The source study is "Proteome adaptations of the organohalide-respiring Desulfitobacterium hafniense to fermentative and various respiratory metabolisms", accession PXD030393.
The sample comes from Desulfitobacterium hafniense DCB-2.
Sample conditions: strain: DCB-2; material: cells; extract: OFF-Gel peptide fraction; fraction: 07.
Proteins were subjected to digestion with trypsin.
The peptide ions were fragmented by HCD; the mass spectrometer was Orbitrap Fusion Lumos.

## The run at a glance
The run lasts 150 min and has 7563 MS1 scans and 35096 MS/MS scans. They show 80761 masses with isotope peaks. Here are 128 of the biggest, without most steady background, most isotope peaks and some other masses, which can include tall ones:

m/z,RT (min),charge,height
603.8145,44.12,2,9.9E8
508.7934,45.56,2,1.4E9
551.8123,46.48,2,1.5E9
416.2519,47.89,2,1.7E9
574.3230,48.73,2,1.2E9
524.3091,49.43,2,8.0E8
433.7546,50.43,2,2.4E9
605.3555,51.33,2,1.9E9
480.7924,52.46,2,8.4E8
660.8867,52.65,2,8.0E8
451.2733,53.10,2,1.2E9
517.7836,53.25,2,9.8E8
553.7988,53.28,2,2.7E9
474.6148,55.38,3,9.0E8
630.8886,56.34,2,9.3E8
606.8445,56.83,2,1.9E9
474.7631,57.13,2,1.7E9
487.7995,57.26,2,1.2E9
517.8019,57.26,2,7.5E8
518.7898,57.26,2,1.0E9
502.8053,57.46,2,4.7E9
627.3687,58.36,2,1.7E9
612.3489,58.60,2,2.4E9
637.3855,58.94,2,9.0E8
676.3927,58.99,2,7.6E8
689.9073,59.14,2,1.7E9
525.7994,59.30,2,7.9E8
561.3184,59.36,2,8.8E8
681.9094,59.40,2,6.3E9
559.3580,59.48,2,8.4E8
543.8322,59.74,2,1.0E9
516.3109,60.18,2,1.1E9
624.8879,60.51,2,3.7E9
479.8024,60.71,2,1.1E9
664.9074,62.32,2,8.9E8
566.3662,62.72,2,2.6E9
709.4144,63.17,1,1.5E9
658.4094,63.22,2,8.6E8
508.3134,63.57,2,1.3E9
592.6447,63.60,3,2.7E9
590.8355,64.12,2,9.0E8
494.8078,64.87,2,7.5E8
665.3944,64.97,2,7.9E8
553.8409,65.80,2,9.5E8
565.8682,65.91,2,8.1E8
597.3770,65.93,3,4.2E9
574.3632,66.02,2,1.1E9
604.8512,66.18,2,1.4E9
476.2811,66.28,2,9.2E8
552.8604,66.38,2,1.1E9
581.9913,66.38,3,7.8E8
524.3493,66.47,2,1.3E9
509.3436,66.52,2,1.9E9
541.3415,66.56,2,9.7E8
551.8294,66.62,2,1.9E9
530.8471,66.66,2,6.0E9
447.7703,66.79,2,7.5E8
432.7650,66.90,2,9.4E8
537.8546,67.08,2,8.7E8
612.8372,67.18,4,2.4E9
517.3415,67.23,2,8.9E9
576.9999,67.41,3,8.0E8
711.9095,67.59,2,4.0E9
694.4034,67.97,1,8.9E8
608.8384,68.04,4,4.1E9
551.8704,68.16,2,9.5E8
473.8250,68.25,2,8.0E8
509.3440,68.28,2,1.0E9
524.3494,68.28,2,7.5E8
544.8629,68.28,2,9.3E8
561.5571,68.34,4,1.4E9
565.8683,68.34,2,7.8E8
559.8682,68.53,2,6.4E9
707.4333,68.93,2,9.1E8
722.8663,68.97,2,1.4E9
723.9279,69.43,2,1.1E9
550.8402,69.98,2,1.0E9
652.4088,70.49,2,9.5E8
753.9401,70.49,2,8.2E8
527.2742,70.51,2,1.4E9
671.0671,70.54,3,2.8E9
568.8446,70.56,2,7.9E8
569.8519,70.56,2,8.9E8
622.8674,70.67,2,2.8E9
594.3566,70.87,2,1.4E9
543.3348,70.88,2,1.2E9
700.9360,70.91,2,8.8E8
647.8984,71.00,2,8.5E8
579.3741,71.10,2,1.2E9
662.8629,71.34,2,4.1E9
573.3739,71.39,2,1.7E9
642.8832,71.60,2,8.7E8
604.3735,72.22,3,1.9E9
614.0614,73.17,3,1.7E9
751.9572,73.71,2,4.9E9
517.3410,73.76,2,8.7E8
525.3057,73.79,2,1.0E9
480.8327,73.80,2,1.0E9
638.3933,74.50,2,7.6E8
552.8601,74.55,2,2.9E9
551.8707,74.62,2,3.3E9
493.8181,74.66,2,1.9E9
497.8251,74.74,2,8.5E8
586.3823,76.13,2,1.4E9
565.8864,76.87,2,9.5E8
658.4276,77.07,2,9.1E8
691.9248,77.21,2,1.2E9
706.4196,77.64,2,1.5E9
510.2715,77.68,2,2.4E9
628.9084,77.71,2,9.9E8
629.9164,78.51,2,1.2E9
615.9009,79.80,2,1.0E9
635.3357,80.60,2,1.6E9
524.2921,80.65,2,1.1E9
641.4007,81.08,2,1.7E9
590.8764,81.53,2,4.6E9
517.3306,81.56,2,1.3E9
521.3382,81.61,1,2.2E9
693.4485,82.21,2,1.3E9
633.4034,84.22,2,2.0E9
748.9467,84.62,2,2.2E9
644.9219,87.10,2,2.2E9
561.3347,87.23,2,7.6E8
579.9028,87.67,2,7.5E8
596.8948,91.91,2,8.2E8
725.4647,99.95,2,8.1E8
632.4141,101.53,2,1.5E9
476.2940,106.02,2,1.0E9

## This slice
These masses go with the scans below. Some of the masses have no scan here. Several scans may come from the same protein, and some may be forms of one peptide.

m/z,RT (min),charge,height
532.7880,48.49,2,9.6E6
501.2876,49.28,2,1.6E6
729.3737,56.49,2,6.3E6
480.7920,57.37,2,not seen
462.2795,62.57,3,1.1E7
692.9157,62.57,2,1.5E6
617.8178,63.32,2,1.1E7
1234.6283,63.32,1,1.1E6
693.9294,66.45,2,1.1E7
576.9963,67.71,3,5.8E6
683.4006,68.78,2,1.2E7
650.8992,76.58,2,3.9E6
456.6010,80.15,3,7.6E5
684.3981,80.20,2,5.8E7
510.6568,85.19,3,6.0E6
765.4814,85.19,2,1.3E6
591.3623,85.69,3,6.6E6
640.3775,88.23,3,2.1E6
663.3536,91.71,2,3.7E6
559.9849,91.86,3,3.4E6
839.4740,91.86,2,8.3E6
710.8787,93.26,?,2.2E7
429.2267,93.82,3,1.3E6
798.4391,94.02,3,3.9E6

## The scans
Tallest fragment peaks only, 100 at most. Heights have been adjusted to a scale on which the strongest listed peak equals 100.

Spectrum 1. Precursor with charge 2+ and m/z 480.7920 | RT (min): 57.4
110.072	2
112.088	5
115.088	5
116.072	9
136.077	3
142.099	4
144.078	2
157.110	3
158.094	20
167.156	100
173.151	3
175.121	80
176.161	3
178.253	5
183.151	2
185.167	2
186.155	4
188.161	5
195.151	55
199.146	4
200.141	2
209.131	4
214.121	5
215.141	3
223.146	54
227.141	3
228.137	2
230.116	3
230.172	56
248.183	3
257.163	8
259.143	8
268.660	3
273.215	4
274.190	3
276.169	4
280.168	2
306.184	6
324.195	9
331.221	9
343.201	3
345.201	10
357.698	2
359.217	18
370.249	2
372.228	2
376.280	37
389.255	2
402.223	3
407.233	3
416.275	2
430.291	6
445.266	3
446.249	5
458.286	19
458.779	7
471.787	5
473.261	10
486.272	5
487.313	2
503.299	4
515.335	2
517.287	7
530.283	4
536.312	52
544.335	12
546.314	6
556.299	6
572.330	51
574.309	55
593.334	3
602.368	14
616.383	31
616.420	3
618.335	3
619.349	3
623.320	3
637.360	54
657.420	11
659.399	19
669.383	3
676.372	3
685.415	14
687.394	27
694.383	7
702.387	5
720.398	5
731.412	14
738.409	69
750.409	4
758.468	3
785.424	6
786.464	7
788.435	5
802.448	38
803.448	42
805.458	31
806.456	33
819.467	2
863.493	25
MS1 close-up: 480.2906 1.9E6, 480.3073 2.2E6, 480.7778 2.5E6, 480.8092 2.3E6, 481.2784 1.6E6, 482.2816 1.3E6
Fragment ions: 112.088 [imm(R-NH3)] | 157.110 [y1-H2O] | 158.094 [y1-NH3] | 175.121 [y1] | 230.172 [whole tag] | 257.163 [y2-NH3] | 274.190 [y2] | 331.221 [a1] | 359.217 [b1] | 370.249 [y3-NH3] | 446.249 [b2] | 471.787 [prec-H2O++] | 515.335 [y5] | 517.287 [b3] | 546.314 [a4] | 556.299 [b4-H2O] | 574.309 [b4] | 602.368 [y6] | 659.399 [a5] | 669.383 [b5-H2O] | 687.394 [b5] | 758.468 [a6] | 786.464 [b6]
Leading candidate: (+229.16)-ESAGLVR 0.98
From: Inter-alpha-trypsin inhibitor heavy chain H4 (ITIH4, Q3T052, Bos taurus), a common contaminant

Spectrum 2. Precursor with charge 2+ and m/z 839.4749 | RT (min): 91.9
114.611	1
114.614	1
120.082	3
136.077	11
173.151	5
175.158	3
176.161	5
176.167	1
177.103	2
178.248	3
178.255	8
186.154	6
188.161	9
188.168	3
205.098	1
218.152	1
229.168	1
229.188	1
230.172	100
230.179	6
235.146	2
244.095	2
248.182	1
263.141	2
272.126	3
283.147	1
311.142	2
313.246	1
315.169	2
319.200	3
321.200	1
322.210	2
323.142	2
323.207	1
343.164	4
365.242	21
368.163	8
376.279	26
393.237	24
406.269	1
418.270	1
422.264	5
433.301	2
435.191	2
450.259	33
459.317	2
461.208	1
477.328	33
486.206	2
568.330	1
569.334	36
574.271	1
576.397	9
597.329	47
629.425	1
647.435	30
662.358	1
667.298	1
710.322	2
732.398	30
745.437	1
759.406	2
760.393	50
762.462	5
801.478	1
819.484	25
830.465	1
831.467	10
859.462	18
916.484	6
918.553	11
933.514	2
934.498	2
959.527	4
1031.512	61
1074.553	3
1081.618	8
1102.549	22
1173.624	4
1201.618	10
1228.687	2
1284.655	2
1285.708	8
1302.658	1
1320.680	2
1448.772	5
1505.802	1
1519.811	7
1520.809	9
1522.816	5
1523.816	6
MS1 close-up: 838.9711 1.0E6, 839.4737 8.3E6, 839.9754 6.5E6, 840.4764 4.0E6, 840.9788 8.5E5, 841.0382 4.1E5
Fragment ions: 120.082 [imm(F)] | 136.077 [imm(Y)] | 177.103 [int GF-CO] | 205.098 [int GF] | 230.172 [whole tag] | 235.146 [int YV-CO] | 244.095 [int GDA] | 263.141 [int YV] | 272.126 [int VGD] | 283.147 [int FY-CO] | 311.142 [int FY] | 343.164 [int VGDA] | 365.242 [a1] | 368.163 [int GFY] | 376.279 [y1] | 393.237 [b1] | 422.264 [a2] | 435.191 [int YVGD] | 450.259 [b2] | 459.317 [y2-H2O] | 477.328 [y2] | 569.334 [a3] | 576.397 [y3] | 597.329 [b3] | 629.425 [y4-H2O] | 647.435 [y4] | 732.398 [a4] | 745.437 [y5-NH3] | 760.393 [b4] | 762.462 [y5] | 801.478 [y6-H2O] | 819.484 [y6] | 830.465 [prec-H2O++] | 831.467 [a5] | 859.462 [b5] | 916.484 [b6] | 918.553 [y7] | 1031.512 [b7] | 1074.553 [a8] | 1081.618 [y8] | 1102.549 [b8] | 1173.624 [a9] | 1201.618 [b9] | 1228.687 [y9] | 1284.655 [b10-H2O] | 1285.708 [y10] | 1302.658 [b10]
Leading candidate: (+229.16)-YGFYVGDAVTK(+229.16) 0.99
From: Sugar-phosphate isomerase, RpiB/LacA/LacB family (Dhaf_4828, B8FZ71)

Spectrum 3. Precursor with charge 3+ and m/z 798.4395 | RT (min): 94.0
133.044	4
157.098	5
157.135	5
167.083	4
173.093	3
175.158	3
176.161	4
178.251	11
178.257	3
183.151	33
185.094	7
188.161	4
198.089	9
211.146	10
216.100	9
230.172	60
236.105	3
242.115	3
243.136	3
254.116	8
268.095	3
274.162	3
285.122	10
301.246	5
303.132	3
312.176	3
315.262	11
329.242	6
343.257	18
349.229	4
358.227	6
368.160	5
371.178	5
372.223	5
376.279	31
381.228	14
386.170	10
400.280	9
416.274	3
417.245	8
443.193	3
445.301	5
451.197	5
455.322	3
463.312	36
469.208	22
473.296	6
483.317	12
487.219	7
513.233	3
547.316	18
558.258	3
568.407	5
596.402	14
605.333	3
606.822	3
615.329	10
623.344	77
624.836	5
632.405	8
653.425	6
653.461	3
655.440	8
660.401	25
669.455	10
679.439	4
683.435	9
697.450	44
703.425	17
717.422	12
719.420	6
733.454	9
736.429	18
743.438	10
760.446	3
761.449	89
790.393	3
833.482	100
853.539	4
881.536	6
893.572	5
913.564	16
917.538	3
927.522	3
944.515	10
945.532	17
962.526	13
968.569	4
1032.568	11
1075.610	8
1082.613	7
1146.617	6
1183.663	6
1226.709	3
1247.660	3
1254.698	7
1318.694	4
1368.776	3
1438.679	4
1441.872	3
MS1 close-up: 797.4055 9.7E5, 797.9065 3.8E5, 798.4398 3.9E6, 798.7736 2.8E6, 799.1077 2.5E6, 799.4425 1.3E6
Fragment ions: 133.044 [imm(C(cam))] | 157.098 [int PS-CO] | 167.083 [int PS-H2O] | 173.093 [int TA] | 183.151 [int PI-CO] | 185.094 [int PS] | 198.089 [int NT-H2O] | 211.146 [int PI] | 216.100 [int NT] | 230.172 [whole tag] | 243.136 [int LE] | 285.122 [int SNT-H2O] | 303.132 [int SNT] | 312.176 [y3++] | 315.262 [a1] | 343.257 [b1] | 371.178 [int PIC(+57.02)] | 376.279 [y1] | 386.170 [int PSSN] | 400.280 [b2] | 417.245 [y5++] | 445.301 [y2-H2O] | 463.312 [y2] | 483.317 [b3-CH4SO] | 487.219 [int PSSNT] | 547.316 [b3] | 558.258 [int PSSNTA] | 596.402 [b4-CH4SO] | 605.333 [y3-H2O] | 623.344 [y3] | 632.405 [a4] | 660.401 [b4] | 697.450 [b5-CH4SO] | 733.454 [a5] | 736.429 [y4] | 743.438 [b5-H2O] | 761.449 [b5] | 833.482 [y5] | 881.536 [b7-CH4SO] | 917.538 [a7] | 927.522 [b7-H2O] | 944.515 [y6-H2O] | 945.532 [b7] | 962.526 [y6] | 968.569 [b8-CH4SO] | 1032.568 [b8] | 1075.610 [y7] | 1082.613 [b9-CH4SO] | 1146.617 [b9] | 1183.663 [b10-CH4SO] | 1247.660 [b10] | 1254.698 [b11-CH4SO] | 1318.694 [b11]
Leading candidate: (+229.16)-IGM(+15.99)LTPSSNTALEPIC(+57.02)SK(+229.16) 0.99
From: Asp/Glu/hydantoin racemase (Dhaf_0302, B8G0V0)

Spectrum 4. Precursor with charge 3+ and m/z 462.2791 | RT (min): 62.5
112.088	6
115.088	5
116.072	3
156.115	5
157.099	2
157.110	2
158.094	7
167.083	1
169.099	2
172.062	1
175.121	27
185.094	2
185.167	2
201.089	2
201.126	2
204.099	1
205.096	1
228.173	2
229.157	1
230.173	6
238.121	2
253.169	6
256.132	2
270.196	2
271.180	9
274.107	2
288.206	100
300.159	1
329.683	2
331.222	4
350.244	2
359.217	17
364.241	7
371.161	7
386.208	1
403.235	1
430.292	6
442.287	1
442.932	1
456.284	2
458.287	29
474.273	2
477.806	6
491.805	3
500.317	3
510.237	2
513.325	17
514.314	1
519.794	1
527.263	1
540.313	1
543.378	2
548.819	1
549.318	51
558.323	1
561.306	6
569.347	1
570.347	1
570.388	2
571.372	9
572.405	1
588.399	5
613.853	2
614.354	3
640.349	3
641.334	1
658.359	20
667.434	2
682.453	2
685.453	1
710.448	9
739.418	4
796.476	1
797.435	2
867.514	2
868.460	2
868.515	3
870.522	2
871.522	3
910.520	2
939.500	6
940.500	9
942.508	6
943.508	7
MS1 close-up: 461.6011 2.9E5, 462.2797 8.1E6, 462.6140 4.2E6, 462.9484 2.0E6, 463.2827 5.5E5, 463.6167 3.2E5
Fragment ions: 112.088 [imm(R-NH3)] | 157.099 [int PS-CO] | 157.110 [y1-H2O] | 158.094 [y1-NH3] | 167.083 [int PS-H2O] | 175.121 [y1] | 185.094 [int PS] | 230.173 [whole tag] | 238.121 [int PSA-H2O] | 256.132 [int PSA] | 270.196 [y2-H2O] | 271.180 [y2-NH3] | 274.107 [int SAD] | 288.206 [y2] | 300.159 [int ADL] | 329.683 [y6++] | 331.222 [a1] | 359.217 [b1] | 364.241 [b4++] | 371.161 [int PSAD] | 386.208 [y3-NH3] | 403.235 [y3] | 430.292 [a2] | 456.284 [b6++] | 458.287 [b2] | 474.273 [y4] | 491.805 [b7++] | 540.313 [b8-H2O++] | 543.378 [a3] | 549.318 [b8++] | 561.306 [y5] | 571.372 [b3] | 640.349 [y6-H2O] | 641.334 [y6-NH3] | 658.359 [y6] | 710.448 [b4-NH3] | 797.435 [y7-NH3] | 910.520 [y8-NH3]
Leading candidate: (+229.16)-EVIRPSADLR 0.99
From: Antitoxin (Dhaf_1690, B8FPS2)

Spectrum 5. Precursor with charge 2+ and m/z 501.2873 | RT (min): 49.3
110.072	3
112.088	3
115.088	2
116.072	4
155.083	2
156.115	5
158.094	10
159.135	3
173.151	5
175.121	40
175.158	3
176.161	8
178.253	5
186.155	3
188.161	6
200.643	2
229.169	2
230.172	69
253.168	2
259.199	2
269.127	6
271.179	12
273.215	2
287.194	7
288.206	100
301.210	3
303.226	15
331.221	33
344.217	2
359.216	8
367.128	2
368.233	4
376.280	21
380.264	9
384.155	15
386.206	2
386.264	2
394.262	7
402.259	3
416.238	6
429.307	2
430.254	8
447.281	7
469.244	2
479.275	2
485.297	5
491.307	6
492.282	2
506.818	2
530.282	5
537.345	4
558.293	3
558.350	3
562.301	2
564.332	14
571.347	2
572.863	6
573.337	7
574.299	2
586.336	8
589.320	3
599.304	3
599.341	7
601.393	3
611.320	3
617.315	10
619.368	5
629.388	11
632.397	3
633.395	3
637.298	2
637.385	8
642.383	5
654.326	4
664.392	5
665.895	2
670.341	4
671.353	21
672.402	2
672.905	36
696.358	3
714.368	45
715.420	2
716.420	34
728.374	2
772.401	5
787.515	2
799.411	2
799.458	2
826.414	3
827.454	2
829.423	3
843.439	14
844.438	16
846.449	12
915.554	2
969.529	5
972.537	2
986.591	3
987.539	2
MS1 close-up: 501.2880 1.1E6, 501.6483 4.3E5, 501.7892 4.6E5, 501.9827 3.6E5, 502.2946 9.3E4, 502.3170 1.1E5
Fragment ions: 112.088 [imm(R-NH3)] | 158.094 [y1-NH3] | 175.121 [y1] | 230.172 [whole tag] | 271.179 [y2-NH3] | 273.215 [a1] | 288.206 [y2] | 301.210 [b1] | 368.233 [y3-NH3] | 416.238 [b2] | 492.282 [prec-H2O++] | 530.282 [b3] | 586.336 [y5] | 589.320 [a4] | 599.304 [b4-H2O] | 617.315 [b4] | 696.358 [b5-H2O] | 714.368 [b5] | 799.458 [a6] | 827.454 [b6]
Leading candidate: (+229.16)-ADNSPIR 0.98
From: Na+/H+ antiporter NhaC (Dhaf_1725, B8FPV7)

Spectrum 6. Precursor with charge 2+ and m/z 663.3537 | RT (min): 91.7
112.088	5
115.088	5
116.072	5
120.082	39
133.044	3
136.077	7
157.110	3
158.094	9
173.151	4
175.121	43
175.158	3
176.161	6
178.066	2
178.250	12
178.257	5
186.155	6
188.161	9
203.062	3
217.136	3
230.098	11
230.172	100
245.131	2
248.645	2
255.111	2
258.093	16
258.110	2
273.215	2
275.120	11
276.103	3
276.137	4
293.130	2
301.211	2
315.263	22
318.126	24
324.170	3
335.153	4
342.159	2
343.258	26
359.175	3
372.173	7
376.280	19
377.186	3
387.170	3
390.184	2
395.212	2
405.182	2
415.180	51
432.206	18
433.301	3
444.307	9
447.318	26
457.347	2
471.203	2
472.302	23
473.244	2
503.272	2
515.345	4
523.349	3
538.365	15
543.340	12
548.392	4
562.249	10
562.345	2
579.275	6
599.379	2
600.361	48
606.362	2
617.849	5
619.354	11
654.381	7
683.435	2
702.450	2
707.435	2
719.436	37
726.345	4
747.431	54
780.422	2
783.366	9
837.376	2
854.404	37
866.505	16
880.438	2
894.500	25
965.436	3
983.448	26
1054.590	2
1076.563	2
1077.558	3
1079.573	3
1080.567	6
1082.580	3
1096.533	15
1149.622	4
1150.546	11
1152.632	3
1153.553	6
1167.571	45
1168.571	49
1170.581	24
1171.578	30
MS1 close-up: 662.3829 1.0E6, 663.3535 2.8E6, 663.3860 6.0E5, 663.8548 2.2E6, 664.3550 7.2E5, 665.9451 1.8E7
Fragment ions: 112.088 [imm(R-NH3)] | 120.082 [imm(F)] | 133.044 [imm(C(cam))] | 157.110 [y1-H2O] | 158.094 [y1-NH3] | 175.121 [y1] | 217.136 [int FP-CO] | 230.098 [int PC(+57.02)-CO] | 230.172 [whole tag] | 245.131 [int FP] | 258.093 [int PC(+57.02)] | 258.110 [int EAG] | 276.137 [int AGF] | 315.263 [a1] | 318.126 [y2-NH3] | 335.153 [y2] | 343.258 [b1] | 405.182 [int EAGF] | 415.180 [y3-NH3] | 432.206 [y3] | 444.307 [a2] | 472.302 [b2] | 515.345 [a3] | 543.340 [b3] | 562.249 [y4-NH3] | 579.275 [y4] | 600.361 [b4] | 719.436 [a5] | 726.345 [y5] | 747.431 [b5] | 783.366 [y6] | 837.376 [y7-NH3] | 854.404 [y7] | 866.505 [a6] | 894.500 [b6] | 965.436 [y8-H2O] | 983.448 [y8]
Leading candidate: (+229.16)-LEAGFFPC(+57.02)R 0.99
From: GIY-YIG nuclease family protein (Dhaf_1088, B8FZS4)

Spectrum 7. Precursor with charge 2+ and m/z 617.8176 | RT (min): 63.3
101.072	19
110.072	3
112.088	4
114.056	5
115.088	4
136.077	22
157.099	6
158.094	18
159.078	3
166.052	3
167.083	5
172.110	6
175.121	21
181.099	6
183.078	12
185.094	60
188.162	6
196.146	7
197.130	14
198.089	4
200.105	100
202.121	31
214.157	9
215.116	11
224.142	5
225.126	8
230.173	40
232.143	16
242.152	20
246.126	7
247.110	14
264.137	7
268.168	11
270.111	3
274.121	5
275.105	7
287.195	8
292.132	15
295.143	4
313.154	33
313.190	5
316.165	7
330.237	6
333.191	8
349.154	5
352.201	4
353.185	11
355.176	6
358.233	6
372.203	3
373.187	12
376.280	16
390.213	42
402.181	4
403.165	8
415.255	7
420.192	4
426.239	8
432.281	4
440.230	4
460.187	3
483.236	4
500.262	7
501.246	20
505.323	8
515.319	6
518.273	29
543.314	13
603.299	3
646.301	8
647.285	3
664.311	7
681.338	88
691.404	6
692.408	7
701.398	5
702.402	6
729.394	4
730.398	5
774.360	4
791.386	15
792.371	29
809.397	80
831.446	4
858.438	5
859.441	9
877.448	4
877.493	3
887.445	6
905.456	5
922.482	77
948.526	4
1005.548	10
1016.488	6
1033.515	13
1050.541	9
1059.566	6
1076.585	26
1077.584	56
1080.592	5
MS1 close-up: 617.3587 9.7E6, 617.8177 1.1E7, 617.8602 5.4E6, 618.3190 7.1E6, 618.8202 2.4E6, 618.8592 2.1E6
Fragment ions: 101.072 [imm(Q)] | 112.088 [imm(R-NH3)] | 114.056 [b1] | 136.077 [imm(Y)] | 157.099 [a2] | 158.094 [y1-NH3] | 159.078 [int GT] | 167.083 [b2-H2O] | 172.110 [int AQ-CO] | 175.121 [y1] | 185.094 [b2] | 200.105 [int AQ] | 214.157 [int QL-CO] | 215.116 [y2-NH3] | 232.143 [y2] | 242.152 [int QL] | 264.137 [int QY-CO] | 292.132 [int QY] | 295.143 [b3-H2O] | 313.154 [b3] | 313.190 [int AQL] | 316.165 [y3-NH3] | 333.191 [y3] | 349.154 [int YQG] | 372.203 [y4-H2O] | 373.187 [y4-NH3] | 390.213 [y4] | 420.192 [int QYQ] | 426.239 [b4] | 500.262 [y5-H2O] | 501.246 [y5-NH3] | 518.273 [y5] | 664.311 [y6-NH3] | 681.338 [y6] | 791.386 [y7-H2O] | 792.371 [y7-NH3] | 809.397 [y7] | 905.456 [y8-NH3] | 922.482 [y8] | 1033.515 [y9-NH3] | 1050.541 [y9]
Leading candidate: (+42.01)-AAQLQYQGTGR 0.99
From: Small ribosomal subunit protein uS9 (rpsI, B8FW05)

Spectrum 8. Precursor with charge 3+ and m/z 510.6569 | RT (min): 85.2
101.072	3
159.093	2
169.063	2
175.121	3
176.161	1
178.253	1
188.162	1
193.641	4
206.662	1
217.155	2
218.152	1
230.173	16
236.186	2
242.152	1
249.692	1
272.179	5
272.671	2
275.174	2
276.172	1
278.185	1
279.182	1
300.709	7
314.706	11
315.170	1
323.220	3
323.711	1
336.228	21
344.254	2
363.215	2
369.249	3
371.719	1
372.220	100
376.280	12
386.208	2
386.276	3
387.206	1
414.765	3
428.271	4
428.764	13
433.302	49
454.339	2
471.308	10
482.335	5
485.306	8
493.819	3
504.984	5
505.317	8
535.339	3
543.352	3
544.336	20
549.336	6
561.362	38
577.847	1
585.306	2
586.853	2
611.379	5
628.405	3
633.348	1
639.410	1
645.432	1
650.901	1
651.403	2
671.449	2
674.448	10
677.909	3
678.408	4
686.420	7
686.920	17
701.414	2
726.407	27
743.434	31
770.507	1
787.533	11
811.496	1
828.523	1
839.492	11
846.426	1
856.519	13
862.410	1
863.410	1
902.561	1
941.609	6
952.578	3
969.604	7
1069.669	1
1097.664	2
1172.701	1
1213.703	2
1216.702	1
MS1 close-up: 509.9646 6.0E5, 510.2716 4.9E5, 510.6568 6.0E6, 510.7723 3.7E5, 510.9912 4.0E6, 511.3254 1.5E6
Fragment ions: 101.072 [imm(Q)] | 193.641 [b1++] | 217.155 [y2++] | 230.173 [whole tag] | 242.152 [int LQ] | 272.671 [y3-NH3++] | 314.706 [b3++] | 363.215 [b4-H2O++] | 372.220 [b4++] | 376.280 [y1] | 386.276 [b1] | 428.764 [b5++] | 433.302 [y2] | 482.335 [b2-NH3] | 485.306 [b6++] | 504.984 [prec-NH3+++] | 505.317 [prec-NH3+++ iso1] | 543.352 [y3-H2O] | 544.336 [y3-NH3] | 549.336 [b7++] | 561.362 [y3] | 577.847 [b8++] | 611.379 [b3-NH3] | 628.405 [b3] | 674.448 [y4] | 726.407 [b4-NH3] | 743.434 [b4] | 770.507 [y5-NH3] | 787.533 [y5] | 828.523 [a5] | 839.492 [b5-NH3] | 856.519 [b5] | 902.561 [y6] | 941.609 [a6] | 952.578 [b6-NH3] | 969.604 [b6] | 1069.669 [a7] | 1097.664 [b7]
Leading candidate: (+229.16)-RIEDLLQGK(+229.16) 0.99
From: Metalloenzyme domain protein (Dhaf_0228, B8G0M7)

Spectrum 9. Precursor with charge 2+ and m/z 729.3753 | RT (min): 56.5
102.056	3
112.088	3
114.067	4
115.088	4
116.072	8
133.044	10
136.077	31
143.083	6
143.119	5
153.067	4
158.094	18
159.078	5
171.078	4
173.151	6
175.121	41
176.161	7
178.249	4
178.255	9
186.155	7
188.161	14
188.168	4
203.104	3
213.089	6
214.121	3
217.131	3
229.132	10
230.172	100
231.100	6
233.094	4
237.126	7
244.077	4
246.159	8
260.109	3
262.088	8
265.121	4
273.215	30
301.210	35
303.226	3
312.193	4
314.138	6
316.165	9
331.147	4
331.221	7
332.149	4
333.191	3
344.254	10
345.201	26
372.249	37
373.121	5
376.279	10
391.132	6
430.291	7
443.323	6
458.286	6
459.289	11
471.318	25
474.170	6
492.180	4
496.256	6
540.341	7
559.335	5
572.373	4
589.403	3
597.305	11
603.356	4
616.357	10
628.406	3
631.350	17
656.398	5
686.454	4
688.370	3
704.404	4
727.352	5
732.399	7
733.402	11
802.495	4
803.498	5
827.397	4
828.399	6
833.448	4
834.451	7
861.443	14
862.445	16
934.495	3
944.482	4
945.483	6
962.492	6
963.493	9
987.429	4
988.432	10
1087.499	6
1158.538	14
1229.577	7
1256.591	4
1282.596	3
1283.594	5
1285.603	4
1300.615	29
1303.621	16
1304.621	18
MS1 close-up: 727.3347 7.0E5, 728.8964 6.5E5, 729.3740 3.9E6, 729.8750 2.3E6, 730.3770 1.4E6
Fragment ions: 102.056 [imm(E)] | 112.088 [imm(R-NH3)] | 133.044 [imm(C(cam))] | 136.077 [imm(Y)] | 158.094 [y1-NH3] | 175.121 [y1] | 229.132 [y2-NH3] | 230.172 [whole tag] | 246.159 [y2] | 273.215 [a1] | 301.210 [b1] | 314.138 [int TET-H2O] | 316.165 [y3-NH3] | 331.147 [int AVC(+57.02)] | 332.149 [int TET] | 333.191 [y3] | 344.254 [a2] | 372.249 [b2] | 373.121 [int C(+57.02)TE-H2O] | 391.132 [int C(+57.02)TE] | 443.323 [a3] | 471.318 [b3] | 492.180 [int C(+57.02)TET] | 496.256 [y4] | 597.305 [y5] | 603.356 [a4] | 631.350 [b4] | 704.404 [a5] | 732.399 [b5] | 827.397 [y7] | 833.448 [a6] | 861.443 [b6] | 934.495 [a7] | 944.482 [b7-H2O] | 962.492 [b7] | 987.429 [y8]
Leading candidate: (+229.16)-AAVC(+57.02)TETYSAR 0.99
From: Sugar-phosphate isomerase, RpiB/LacA/LacB family (Dhaf_4828, B8FZ71)

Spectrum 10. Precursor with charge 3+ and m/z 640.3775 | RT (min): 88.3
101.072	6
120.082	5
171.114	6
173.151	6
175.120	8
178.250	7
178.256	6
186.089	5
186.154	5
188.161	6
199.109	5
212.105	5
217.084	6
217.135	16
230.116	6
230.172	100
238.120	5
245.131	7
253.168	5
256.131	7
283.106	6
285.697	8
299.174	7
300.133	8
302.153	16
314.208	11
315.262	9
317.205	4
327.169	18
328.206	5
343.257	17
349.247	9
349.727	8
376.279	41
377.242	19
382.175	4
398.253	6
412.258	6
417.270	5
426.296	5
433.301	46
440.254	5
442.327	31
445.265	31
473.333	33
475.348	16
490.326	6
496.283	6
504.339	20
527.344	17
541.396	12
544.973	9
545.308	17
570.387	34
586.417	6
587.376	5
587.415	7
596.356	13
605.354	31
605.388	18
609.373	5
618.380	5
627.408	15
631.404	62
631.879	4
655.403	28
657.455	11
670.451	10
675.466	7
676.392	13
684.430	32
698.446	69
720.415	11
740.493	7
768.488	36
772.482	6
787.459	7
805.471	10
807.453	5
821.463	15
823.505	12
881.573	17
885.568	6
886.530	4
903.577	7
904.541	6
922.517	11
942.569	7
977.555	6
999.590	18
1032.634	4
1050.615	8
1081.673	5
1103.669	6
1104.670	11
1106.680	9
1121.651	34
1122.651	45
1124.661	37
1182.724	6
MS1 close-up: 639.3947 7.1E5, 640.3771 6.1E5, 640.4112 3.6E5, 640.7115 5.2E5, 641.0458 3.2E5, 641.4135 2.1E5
Fragment ions: 101.072 [imm(Q)] | 120.082 [imm(F)] | 212.105 [int TAG-H2O] | 230.116 [int TAG] | 230.172 [whole tag] | 302.153 [int PFG] | 315.262 [a1] | 343.257 [b1] | 376.279 [y1] | 433.301 [y2] | 442.327 [b2] | 504.339 [y3] | 570.387 [b3] | 587.376 [y4-H2O] | 605.388 [y4] | 670.451 [a4] | 698.446 [b4] | 720.415 [y5] | 821.463 [y6] | 942.569 [b6] | 977.555 [y8] | 999.590 [b7]
Leading candidate: (+229.16)-IVQQPFGVTDTAGK(+229.16) 0.99
From: Small ribosomal subunit protein uS9 (rpsI, B8FW05)

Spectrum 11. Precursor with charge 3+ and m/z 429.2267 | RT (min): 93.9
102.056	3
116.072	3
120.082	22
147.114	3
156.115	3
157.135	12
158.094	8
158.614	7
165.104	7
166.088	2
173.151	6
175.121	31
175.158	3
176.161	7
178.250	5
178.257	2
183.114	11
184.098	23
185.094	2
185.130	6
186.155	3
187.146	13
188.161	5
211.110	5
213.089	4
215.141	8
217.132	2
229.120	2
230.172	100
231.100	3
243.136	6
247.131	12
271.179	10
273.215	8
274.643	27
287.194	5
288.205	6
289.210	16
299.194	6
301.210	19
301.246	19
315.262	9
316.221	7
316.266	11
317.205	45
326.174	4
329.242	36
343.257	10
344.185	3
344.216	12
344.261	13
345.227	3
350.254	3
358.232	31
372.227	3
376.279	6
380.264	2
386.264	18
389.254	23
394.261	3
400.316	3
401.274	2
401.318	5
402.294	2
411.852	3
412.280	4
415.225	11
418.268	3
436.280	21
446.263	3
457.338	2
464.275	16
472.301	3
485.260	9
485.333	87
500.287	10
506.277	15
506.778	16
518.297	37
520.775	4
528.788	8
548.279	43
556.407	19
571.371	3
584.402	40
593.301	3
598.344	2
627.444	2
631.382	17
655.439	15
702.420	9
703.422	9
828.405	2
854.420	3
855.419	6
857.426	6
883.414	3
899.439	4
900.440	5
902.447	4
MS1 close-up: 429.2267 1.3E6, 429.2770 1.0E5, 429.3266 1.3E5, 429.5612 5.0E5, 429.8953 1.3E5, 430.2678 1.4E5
Fragment ions: no assignments
Leading candidate: no reliable match

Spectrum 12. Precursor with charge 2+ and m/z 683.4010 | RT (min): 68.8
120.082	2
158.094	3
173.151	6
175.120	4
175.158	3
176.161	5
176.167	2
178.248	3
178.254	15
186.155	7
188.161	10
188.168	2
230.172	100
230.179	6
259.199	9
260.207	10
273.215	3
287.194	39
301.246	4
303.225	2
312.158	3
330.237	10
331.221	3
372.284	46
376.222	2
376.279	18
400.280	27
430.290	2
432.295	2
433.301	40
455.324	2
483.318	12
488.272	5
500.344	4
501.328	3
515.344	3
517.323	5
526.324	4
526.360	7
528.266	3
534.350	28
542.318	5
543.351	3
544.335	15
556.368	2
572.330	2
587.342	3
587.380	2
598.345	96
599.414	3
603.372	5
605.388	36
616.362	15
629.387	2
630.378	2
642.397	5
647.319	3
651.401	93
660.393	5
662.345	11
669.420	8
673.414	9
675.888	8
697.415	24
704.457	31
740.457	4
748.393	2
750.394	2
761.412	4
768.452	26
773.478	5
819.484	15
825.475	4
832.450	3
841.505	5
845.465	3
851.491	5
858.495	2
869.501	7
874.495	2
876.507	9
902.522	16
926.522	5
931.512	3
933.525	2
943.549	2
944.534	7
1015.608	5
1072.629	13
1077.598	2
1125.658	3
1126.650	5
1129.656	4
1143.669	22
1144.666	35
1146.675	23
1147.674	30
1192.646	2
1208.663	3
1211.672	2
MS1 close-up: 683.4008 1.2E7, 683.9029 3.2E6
Fragment ions: 230.172 [whole tag] | 259.199 [a1] | 287.194 [b1] | 372.284 [a2] | 376.279 [y1] | 400.280 [b2] | 433.301 [y2] | 483.318 [b3-CH4SO] | 517.323 [y3-NH3] | 534.350 [y3] | 587.380 [y4-H2O] | 598.345 [b4-CH4SO] | 605.388 [y4] | 651.401 [prec-CH4SO++] | 662.345 [b4] | 697.415 [b5-CH4SO] | 704.457 [y5] | 761.412 [b5] | 768.452 [b6-CH4SO] | 819.484 [y6] | 832.450 [b6] | 869.501 [b7-CH4SO] | 902.522 [y7-CH4SO] | 926.522 [b8-CH4SO] | 1015.608 [y8-CH4SO]
Leading candidate: (+229.16)-GLM(+15.99)DVATGK(+229.16) 0.99
From: Radical SAM domain protein (Dhaf_4919, B8G0H7)

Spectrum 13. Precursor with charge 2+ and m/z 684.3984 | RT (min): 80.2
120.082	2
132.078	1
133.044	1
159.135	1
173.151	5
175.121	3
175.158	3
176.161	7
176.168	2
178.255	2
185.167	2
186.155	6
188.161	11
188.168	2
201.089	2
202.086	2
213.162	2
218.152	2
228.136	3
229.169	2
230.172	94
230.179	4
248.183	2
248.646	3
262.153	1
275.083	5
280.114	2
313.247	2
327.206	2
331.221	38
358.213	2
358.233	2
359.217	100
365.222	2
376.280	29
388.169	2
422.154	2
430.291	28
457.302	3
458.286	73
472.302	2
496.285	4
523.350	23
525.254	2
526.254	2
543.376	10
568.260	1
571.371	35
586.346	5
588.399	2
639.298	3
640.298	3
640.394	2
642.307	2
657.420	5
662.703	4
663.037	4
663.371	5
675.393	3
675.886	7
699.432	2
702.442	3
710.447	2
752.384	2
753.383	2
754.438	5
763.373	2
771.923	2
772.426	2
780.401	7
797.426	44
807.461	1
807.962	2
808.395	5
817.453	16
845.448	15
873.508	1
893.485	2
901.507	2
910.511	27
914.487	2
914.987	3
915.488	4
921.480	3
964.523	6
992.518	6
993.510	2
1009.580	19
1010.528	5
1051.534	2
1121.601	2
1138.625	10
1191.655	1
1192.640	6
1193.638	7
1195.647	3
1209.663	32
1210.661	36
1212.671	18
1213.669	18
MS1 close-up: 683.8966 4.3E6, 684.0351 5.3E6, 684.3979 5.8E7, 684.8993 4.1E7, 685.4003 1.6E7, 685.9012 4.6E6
Fragment ions: 120.082 [imm(F)] | 133.044 [imm(C(cam))] | 185.167 [int VI-CO] | 213.162 [int VI] | 228.136 [int IN] | 230.172 [whole tag] | 275.083 [int NC(+57.02)] | 327.206 [int VIN] | 331.221 [a1] | 359.217 [b1] | 376.280 [y1] | 388.169 [int INC(+57.02)] | 422.154 [int NC(+57.02)F] | 430.291 [a2] | 458.286 [b2] | 523.350 [y2] | 543.376 [a3] | 571.371 [b3] | 675.393 [prec-H2O++] | 675.886 [prec-NH3++] | 780.401 [y4-NH3] | 797.426 [y4] | 817.453 [a5] | 845.448 [b5] | 893.485 [y5-NH3] | 910.511 [y5] | 964.523 [a6] | 992.518 [b6] | 1009.580 [y6]
Leading candidate: (+229.16)-EVINC(+57.02)FK(+229.16) 0.90
From: Thioredoxin domain protein (Dhaf_0850, B8FX27)

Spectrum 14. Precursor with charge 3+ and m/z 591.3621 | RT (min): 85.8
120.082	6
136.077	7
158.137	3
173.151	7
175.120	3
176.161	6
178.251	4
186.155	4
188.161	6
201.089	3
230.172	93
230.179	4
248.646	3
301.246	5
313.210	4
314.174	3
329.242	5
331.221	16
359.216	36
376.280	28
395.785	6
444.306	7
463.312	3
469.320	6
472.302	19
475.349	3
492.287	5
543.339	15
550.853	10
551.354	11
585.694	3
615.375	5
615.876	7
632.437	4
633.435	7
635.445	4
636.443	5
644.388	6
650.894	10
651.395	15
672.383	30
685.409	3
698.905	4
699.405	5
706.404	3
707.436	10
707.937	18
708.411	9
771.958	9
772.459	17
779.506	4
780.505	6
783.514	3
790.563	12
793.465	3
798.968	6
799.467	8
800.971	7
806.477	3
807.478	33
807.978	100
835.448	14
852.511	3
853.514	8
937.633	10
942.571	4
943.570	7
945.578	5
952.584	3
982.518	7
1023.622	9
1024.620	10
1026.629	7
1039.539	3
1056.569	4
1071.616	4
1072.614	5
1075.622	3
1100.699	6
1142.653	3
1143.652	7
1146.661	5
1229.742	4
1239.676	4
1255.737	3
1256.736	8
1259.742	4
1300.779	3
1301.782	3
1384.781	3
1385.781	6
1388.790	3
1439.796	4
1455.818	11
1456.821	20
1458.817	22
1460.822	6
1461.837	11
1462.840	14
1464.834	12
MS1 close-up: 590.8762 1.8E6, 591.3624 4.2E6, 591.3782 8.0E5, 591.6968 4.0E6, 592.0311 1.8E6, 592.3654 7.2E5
Fragment ions: 120.082 [imm(F)] | 136.077 [imm(Y)] | 230.172 [whole tag] | 314.174 [int LAE] | 331.221 [a1] | 359.216 [b1] | 376.280 [y1] | 395.785 [y3++] | 444.306 [a2] | 469.320 [y4++] | 472.302 [b2] | 543.339 [b3] | 550.853 [y5++] | 551.354 [y5++ iso1] | 615.375 [y6++] | 615.876 [y6++ iso1] | 644.388 [a4] | 650.894 [y7++] | 672.383 [b4] | 698.905 [b8++] | 699.405 [b8++ iso1] | 707.436 [y8++] | 790.563 [y3] | 835.448 [b5] | 937.633 [y4] | 982.518 [b6] | 1039.539 [b7] | 1100.699 [y5] | 1229.742 [y6] | 1300.779 [y7] | 1301.782 [y7 iso1]
Leading candidate: (+229.16)-ELAEYFGK(+229.16)K(+229.16) 0.99
From: Small ribosomal subunit protein uS9 (rpsI, B8FW05)

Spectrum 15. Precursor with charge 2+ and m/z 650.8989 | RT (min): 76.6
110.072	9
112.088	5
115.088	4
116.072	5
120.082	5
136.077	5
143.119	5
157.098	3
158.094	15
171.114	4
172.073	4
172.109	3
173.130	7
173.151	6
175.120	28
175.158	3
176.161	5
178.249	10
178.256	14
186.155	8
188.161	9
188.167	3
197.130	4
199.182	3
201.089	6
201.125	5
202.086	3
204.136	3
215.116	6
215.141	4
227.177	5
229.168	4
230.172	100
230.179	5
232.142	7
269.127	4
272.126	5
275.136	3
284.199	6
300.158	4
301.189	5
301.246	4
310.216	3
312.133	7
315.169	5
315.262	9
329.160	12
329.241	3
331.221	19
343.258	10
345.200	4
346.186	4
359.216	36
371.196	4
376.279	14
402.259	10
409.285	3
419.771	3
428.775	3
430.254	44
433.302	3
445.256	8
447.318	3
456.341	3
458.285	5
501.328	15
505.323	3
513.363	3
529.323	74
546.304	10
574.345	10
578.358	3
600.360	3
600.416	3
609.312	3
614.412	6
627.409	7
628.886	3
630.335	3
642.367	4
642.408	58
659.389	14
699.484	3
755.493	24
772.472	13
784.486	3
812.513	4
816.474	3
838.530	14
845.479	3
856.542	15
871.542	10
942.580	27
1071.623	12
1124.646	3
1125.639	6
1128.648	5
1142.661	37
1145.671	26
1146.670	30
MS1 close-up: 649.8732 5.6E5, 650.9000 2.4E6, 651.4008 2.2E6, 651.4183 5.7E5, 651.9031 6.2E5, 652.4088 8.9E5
Fragment ions: 112.088 [imm(R-NH3)] | 143.119 [int AV-CO] | 158.094 [y1-NH3] | 171.114 [int AV] | 172.073 [int NG] | 173.130 [int TV-CO] | 175.120 [y1] | 197.130 [int IT-H2O] | 199.182 [int II-CO] | 201.125 [int TV] | 215.116 [y2-NH3] | 215.141 [int IT] | 227.177 [int II] | 230.172 [whole tag] | 232.142 [y2] | 284.199 [int AVI] | 315.169 [int TVN] | 329.160 [y3-NH3] | 331.221 [a1] | 346.186 [y3] | 359.216 [b1] | 402.259 [a2] | 430.254 [b2] | 445.256 [y4] | 501.328 [a3] | 529.323 [b3] | 546.304 [y5] | 614.412 [a4] | 642.367 [y6-NH3] | 642.408 [b4] | 659.389 [y6] | 755.493 [b5] | 772.472 [y7] | 838.530 [b6-H2O] | 856.542 [b6] | 871.542 [y8] | 942.580 [y9]
Leading candidate: (+229.16)-EAVIITVNGR 0.99
From: Antitoxin (Dhaf_1690, B8FPS2)

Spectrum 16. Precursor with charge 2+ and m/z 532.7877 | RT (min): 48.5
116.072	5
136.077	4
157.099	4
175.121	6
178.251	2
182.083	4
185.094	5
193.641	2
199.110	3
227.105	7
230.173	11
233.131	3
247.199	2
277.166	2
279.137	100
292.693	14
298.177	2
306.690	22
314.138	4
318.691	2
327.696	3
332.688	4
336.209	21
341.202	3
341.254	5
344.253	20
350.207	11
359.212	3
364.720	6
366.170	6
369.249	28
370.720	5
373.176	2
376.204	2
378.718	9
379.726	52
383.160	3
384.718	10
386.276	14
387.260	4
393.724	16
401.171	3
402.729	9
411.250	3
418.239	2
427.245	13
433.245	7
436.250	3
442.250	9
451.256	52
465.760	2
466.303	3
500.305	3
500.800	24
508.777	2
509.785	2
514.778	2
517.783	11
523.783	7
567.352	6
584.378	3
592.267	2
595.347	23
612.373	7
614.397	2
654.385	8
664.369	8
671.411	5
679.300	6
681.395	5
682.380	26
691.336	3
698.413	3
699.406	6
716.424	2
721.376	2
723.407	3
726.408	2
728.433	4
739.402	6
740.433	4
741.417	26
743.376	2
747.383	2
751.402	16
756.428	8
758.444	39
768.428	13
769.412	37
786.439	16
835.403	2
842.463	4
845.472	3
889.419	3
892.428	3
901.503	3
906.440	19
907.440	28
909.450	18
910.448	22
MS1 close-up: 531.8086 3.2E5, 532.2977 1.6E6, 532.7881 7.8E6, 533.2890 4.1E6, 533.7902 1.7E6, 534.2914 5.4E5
Fragment ions: 136.077 [imm(Y)] | 182.083 [y1] | 230.173 [whole tag] | 279.137 [y2] | 314.138 [int PES] | 341.202 [b4-H2O++] | 350.207 [b4++] | 366.170 [y3] | 384.718 [b5-H2O++] | 386.276 [b1] | 393.724 [b5++] | 401.171 [int PESS] | 433.245 [b6-H2O++] | 442.250 [b6++] | 466.303 [b2-NH3] | 523.783 [prec-H2O++] | 584.378 [a3] | 595.347 [b3-NH3] | 612.373 [b3] | 671.411 [a4] | 679.300 [y6] | 681.395 [b4-H2O] | 682.380 [b4-NH3] | 699.406 [b4] | 758.444 [a5] | 768.428 [b5-H2O] | 769.412 [b5-NH3] | 786.439 [b5]
Leading candidate: (+229.16)-RPESSPY 0.90
From: Radical SAM domain protein (Dhaf_4919, B8G0H7)

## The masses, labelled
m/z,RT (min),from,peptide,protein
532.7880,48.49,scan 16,(+229.16)-RPESSPY,Radical SAM domain protein (B8G0H7)
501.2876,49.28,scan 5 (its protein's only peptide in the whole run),(+229.16)-ADNSPIR,Na+/H+ antiporter NhaC (B8FPV7) (rests on one peptide)
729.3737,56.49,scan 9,(+229.16)-AAVC(+57.02)TETYSAR,"Sugar-phosphate isomerase, RpiB/LacA/LacB family (B8FZ71)"
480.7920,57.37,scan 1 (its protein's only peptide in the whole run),(+229.16)-ESAGLVR,"ITIH4 of Bos taurus, a contaminant (rests on one peptide)"
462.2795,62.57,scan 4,(+229.16)-EVIRPSADLR,Antitoxin (B8FPS2)
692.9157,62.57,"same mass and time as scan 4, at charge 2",(+229.16)-EVIRPSADLR,Antitoxin (B8FPS2)
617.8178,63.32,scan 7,(+42.01)-AAQLQYQGTGR,rpsI
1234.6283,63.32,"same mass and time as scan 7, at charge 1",(+42.01)-AAQLQYQGTGR,rpsI
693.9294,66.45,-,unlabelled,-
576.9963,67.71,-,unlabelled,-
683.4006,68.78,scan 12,(+229.16)-GLM(+15.99)DVATGK(+229.16),Radical SAM domain protein (B8G0H7)
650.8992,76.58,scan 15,(+229.16)-EAVIITVNGR,Antitoxin (B8FPS2)
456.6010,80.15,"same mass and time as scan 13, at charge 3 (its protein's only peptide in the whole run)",(+229.16)-EVINC(+57.02)FK(+229.16),Thioredoxin domain protein (B8FX27) (rests on one peptide)
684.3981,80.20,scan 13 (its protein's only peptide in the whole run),(+229.16)-EVINC(+57.02)FK(+229.16),Thioredoxin domain protein (B8FX27) (rests on one peptide)
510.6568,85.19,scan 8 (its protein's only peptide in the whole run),(+229.16)-RIEDLLQGK(+229.16),Metalloenzyme domain protein (B8G0M7) (rests on one peptide)
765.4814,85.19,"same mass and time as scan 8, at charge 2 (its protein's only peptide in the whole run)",(+229.16)-RIEDLLQGK(+229.16),Metalloenzyme domain protein (B8G0M7) (rests on one peptide)
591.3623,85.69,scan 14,(+229.16)-ELAEYFGK(+229.16)K(+229.16),rpsI
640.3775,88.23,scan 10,(+229.16)-IVQQPFGVTDTAGK(+229.16),rpsI
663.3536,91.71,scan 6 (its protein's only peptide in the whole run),(+229.16)-LEAGFFPC(+57.02)R,GIY-YIG nuclease family protein (B8FZS4) (rests on one peptide)
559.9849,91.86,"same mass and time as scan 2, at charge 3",(+229.16)-YGFYVGDAVTK(+229.16),"Sugar-phosphate isomerase, RpiB/LacA/LacB family (B8FZ71)"
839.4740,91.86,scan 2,(+229.16)-YGFYVGDAVTK(+229.16),"Sugar-phosphate isomerase, RpiB/LacA/LacB family (B8FZ71)"
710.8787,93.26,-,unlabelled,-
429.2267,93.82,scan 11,unlabelled,-
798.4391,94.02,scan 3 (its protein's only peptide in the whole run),(+229.16)-IGM(+15.99)LTPSSNTALEPIC(+57.02)SK(+229.16),Asp/Glu/hydantoin racemase (B8G0V0) (rests on one peptide)

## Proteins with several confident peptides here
- Scans 2 and 9: 2 peptides of Sugar-phosphate isomerase, RpiB/LacA/LacB family (Dhaf_4828, B8FZ71). These scans cover residues 45-55 and 83-93 of its 149 residues.
- Scans 4 and 15: 2 peptides of Antitoxin (Dhaf_1690, B8FPS2). These scans cover residues 3-12 and 27-36 of its 92 residues.
- Scans 7, 10 and 14: 3 peptides of Small ribosomal subunit protein uS9 (rpsI, B8FW05). These scans cover residues 2-12, 35-43 and 48-61 of its 131 residues.
- Scans 12 and 16: 2 peptides of Radical SAM domain protein (Dhaf_4919, B8G0H7). These scans cover residues 140-148 and 262-268 of its 476 residues.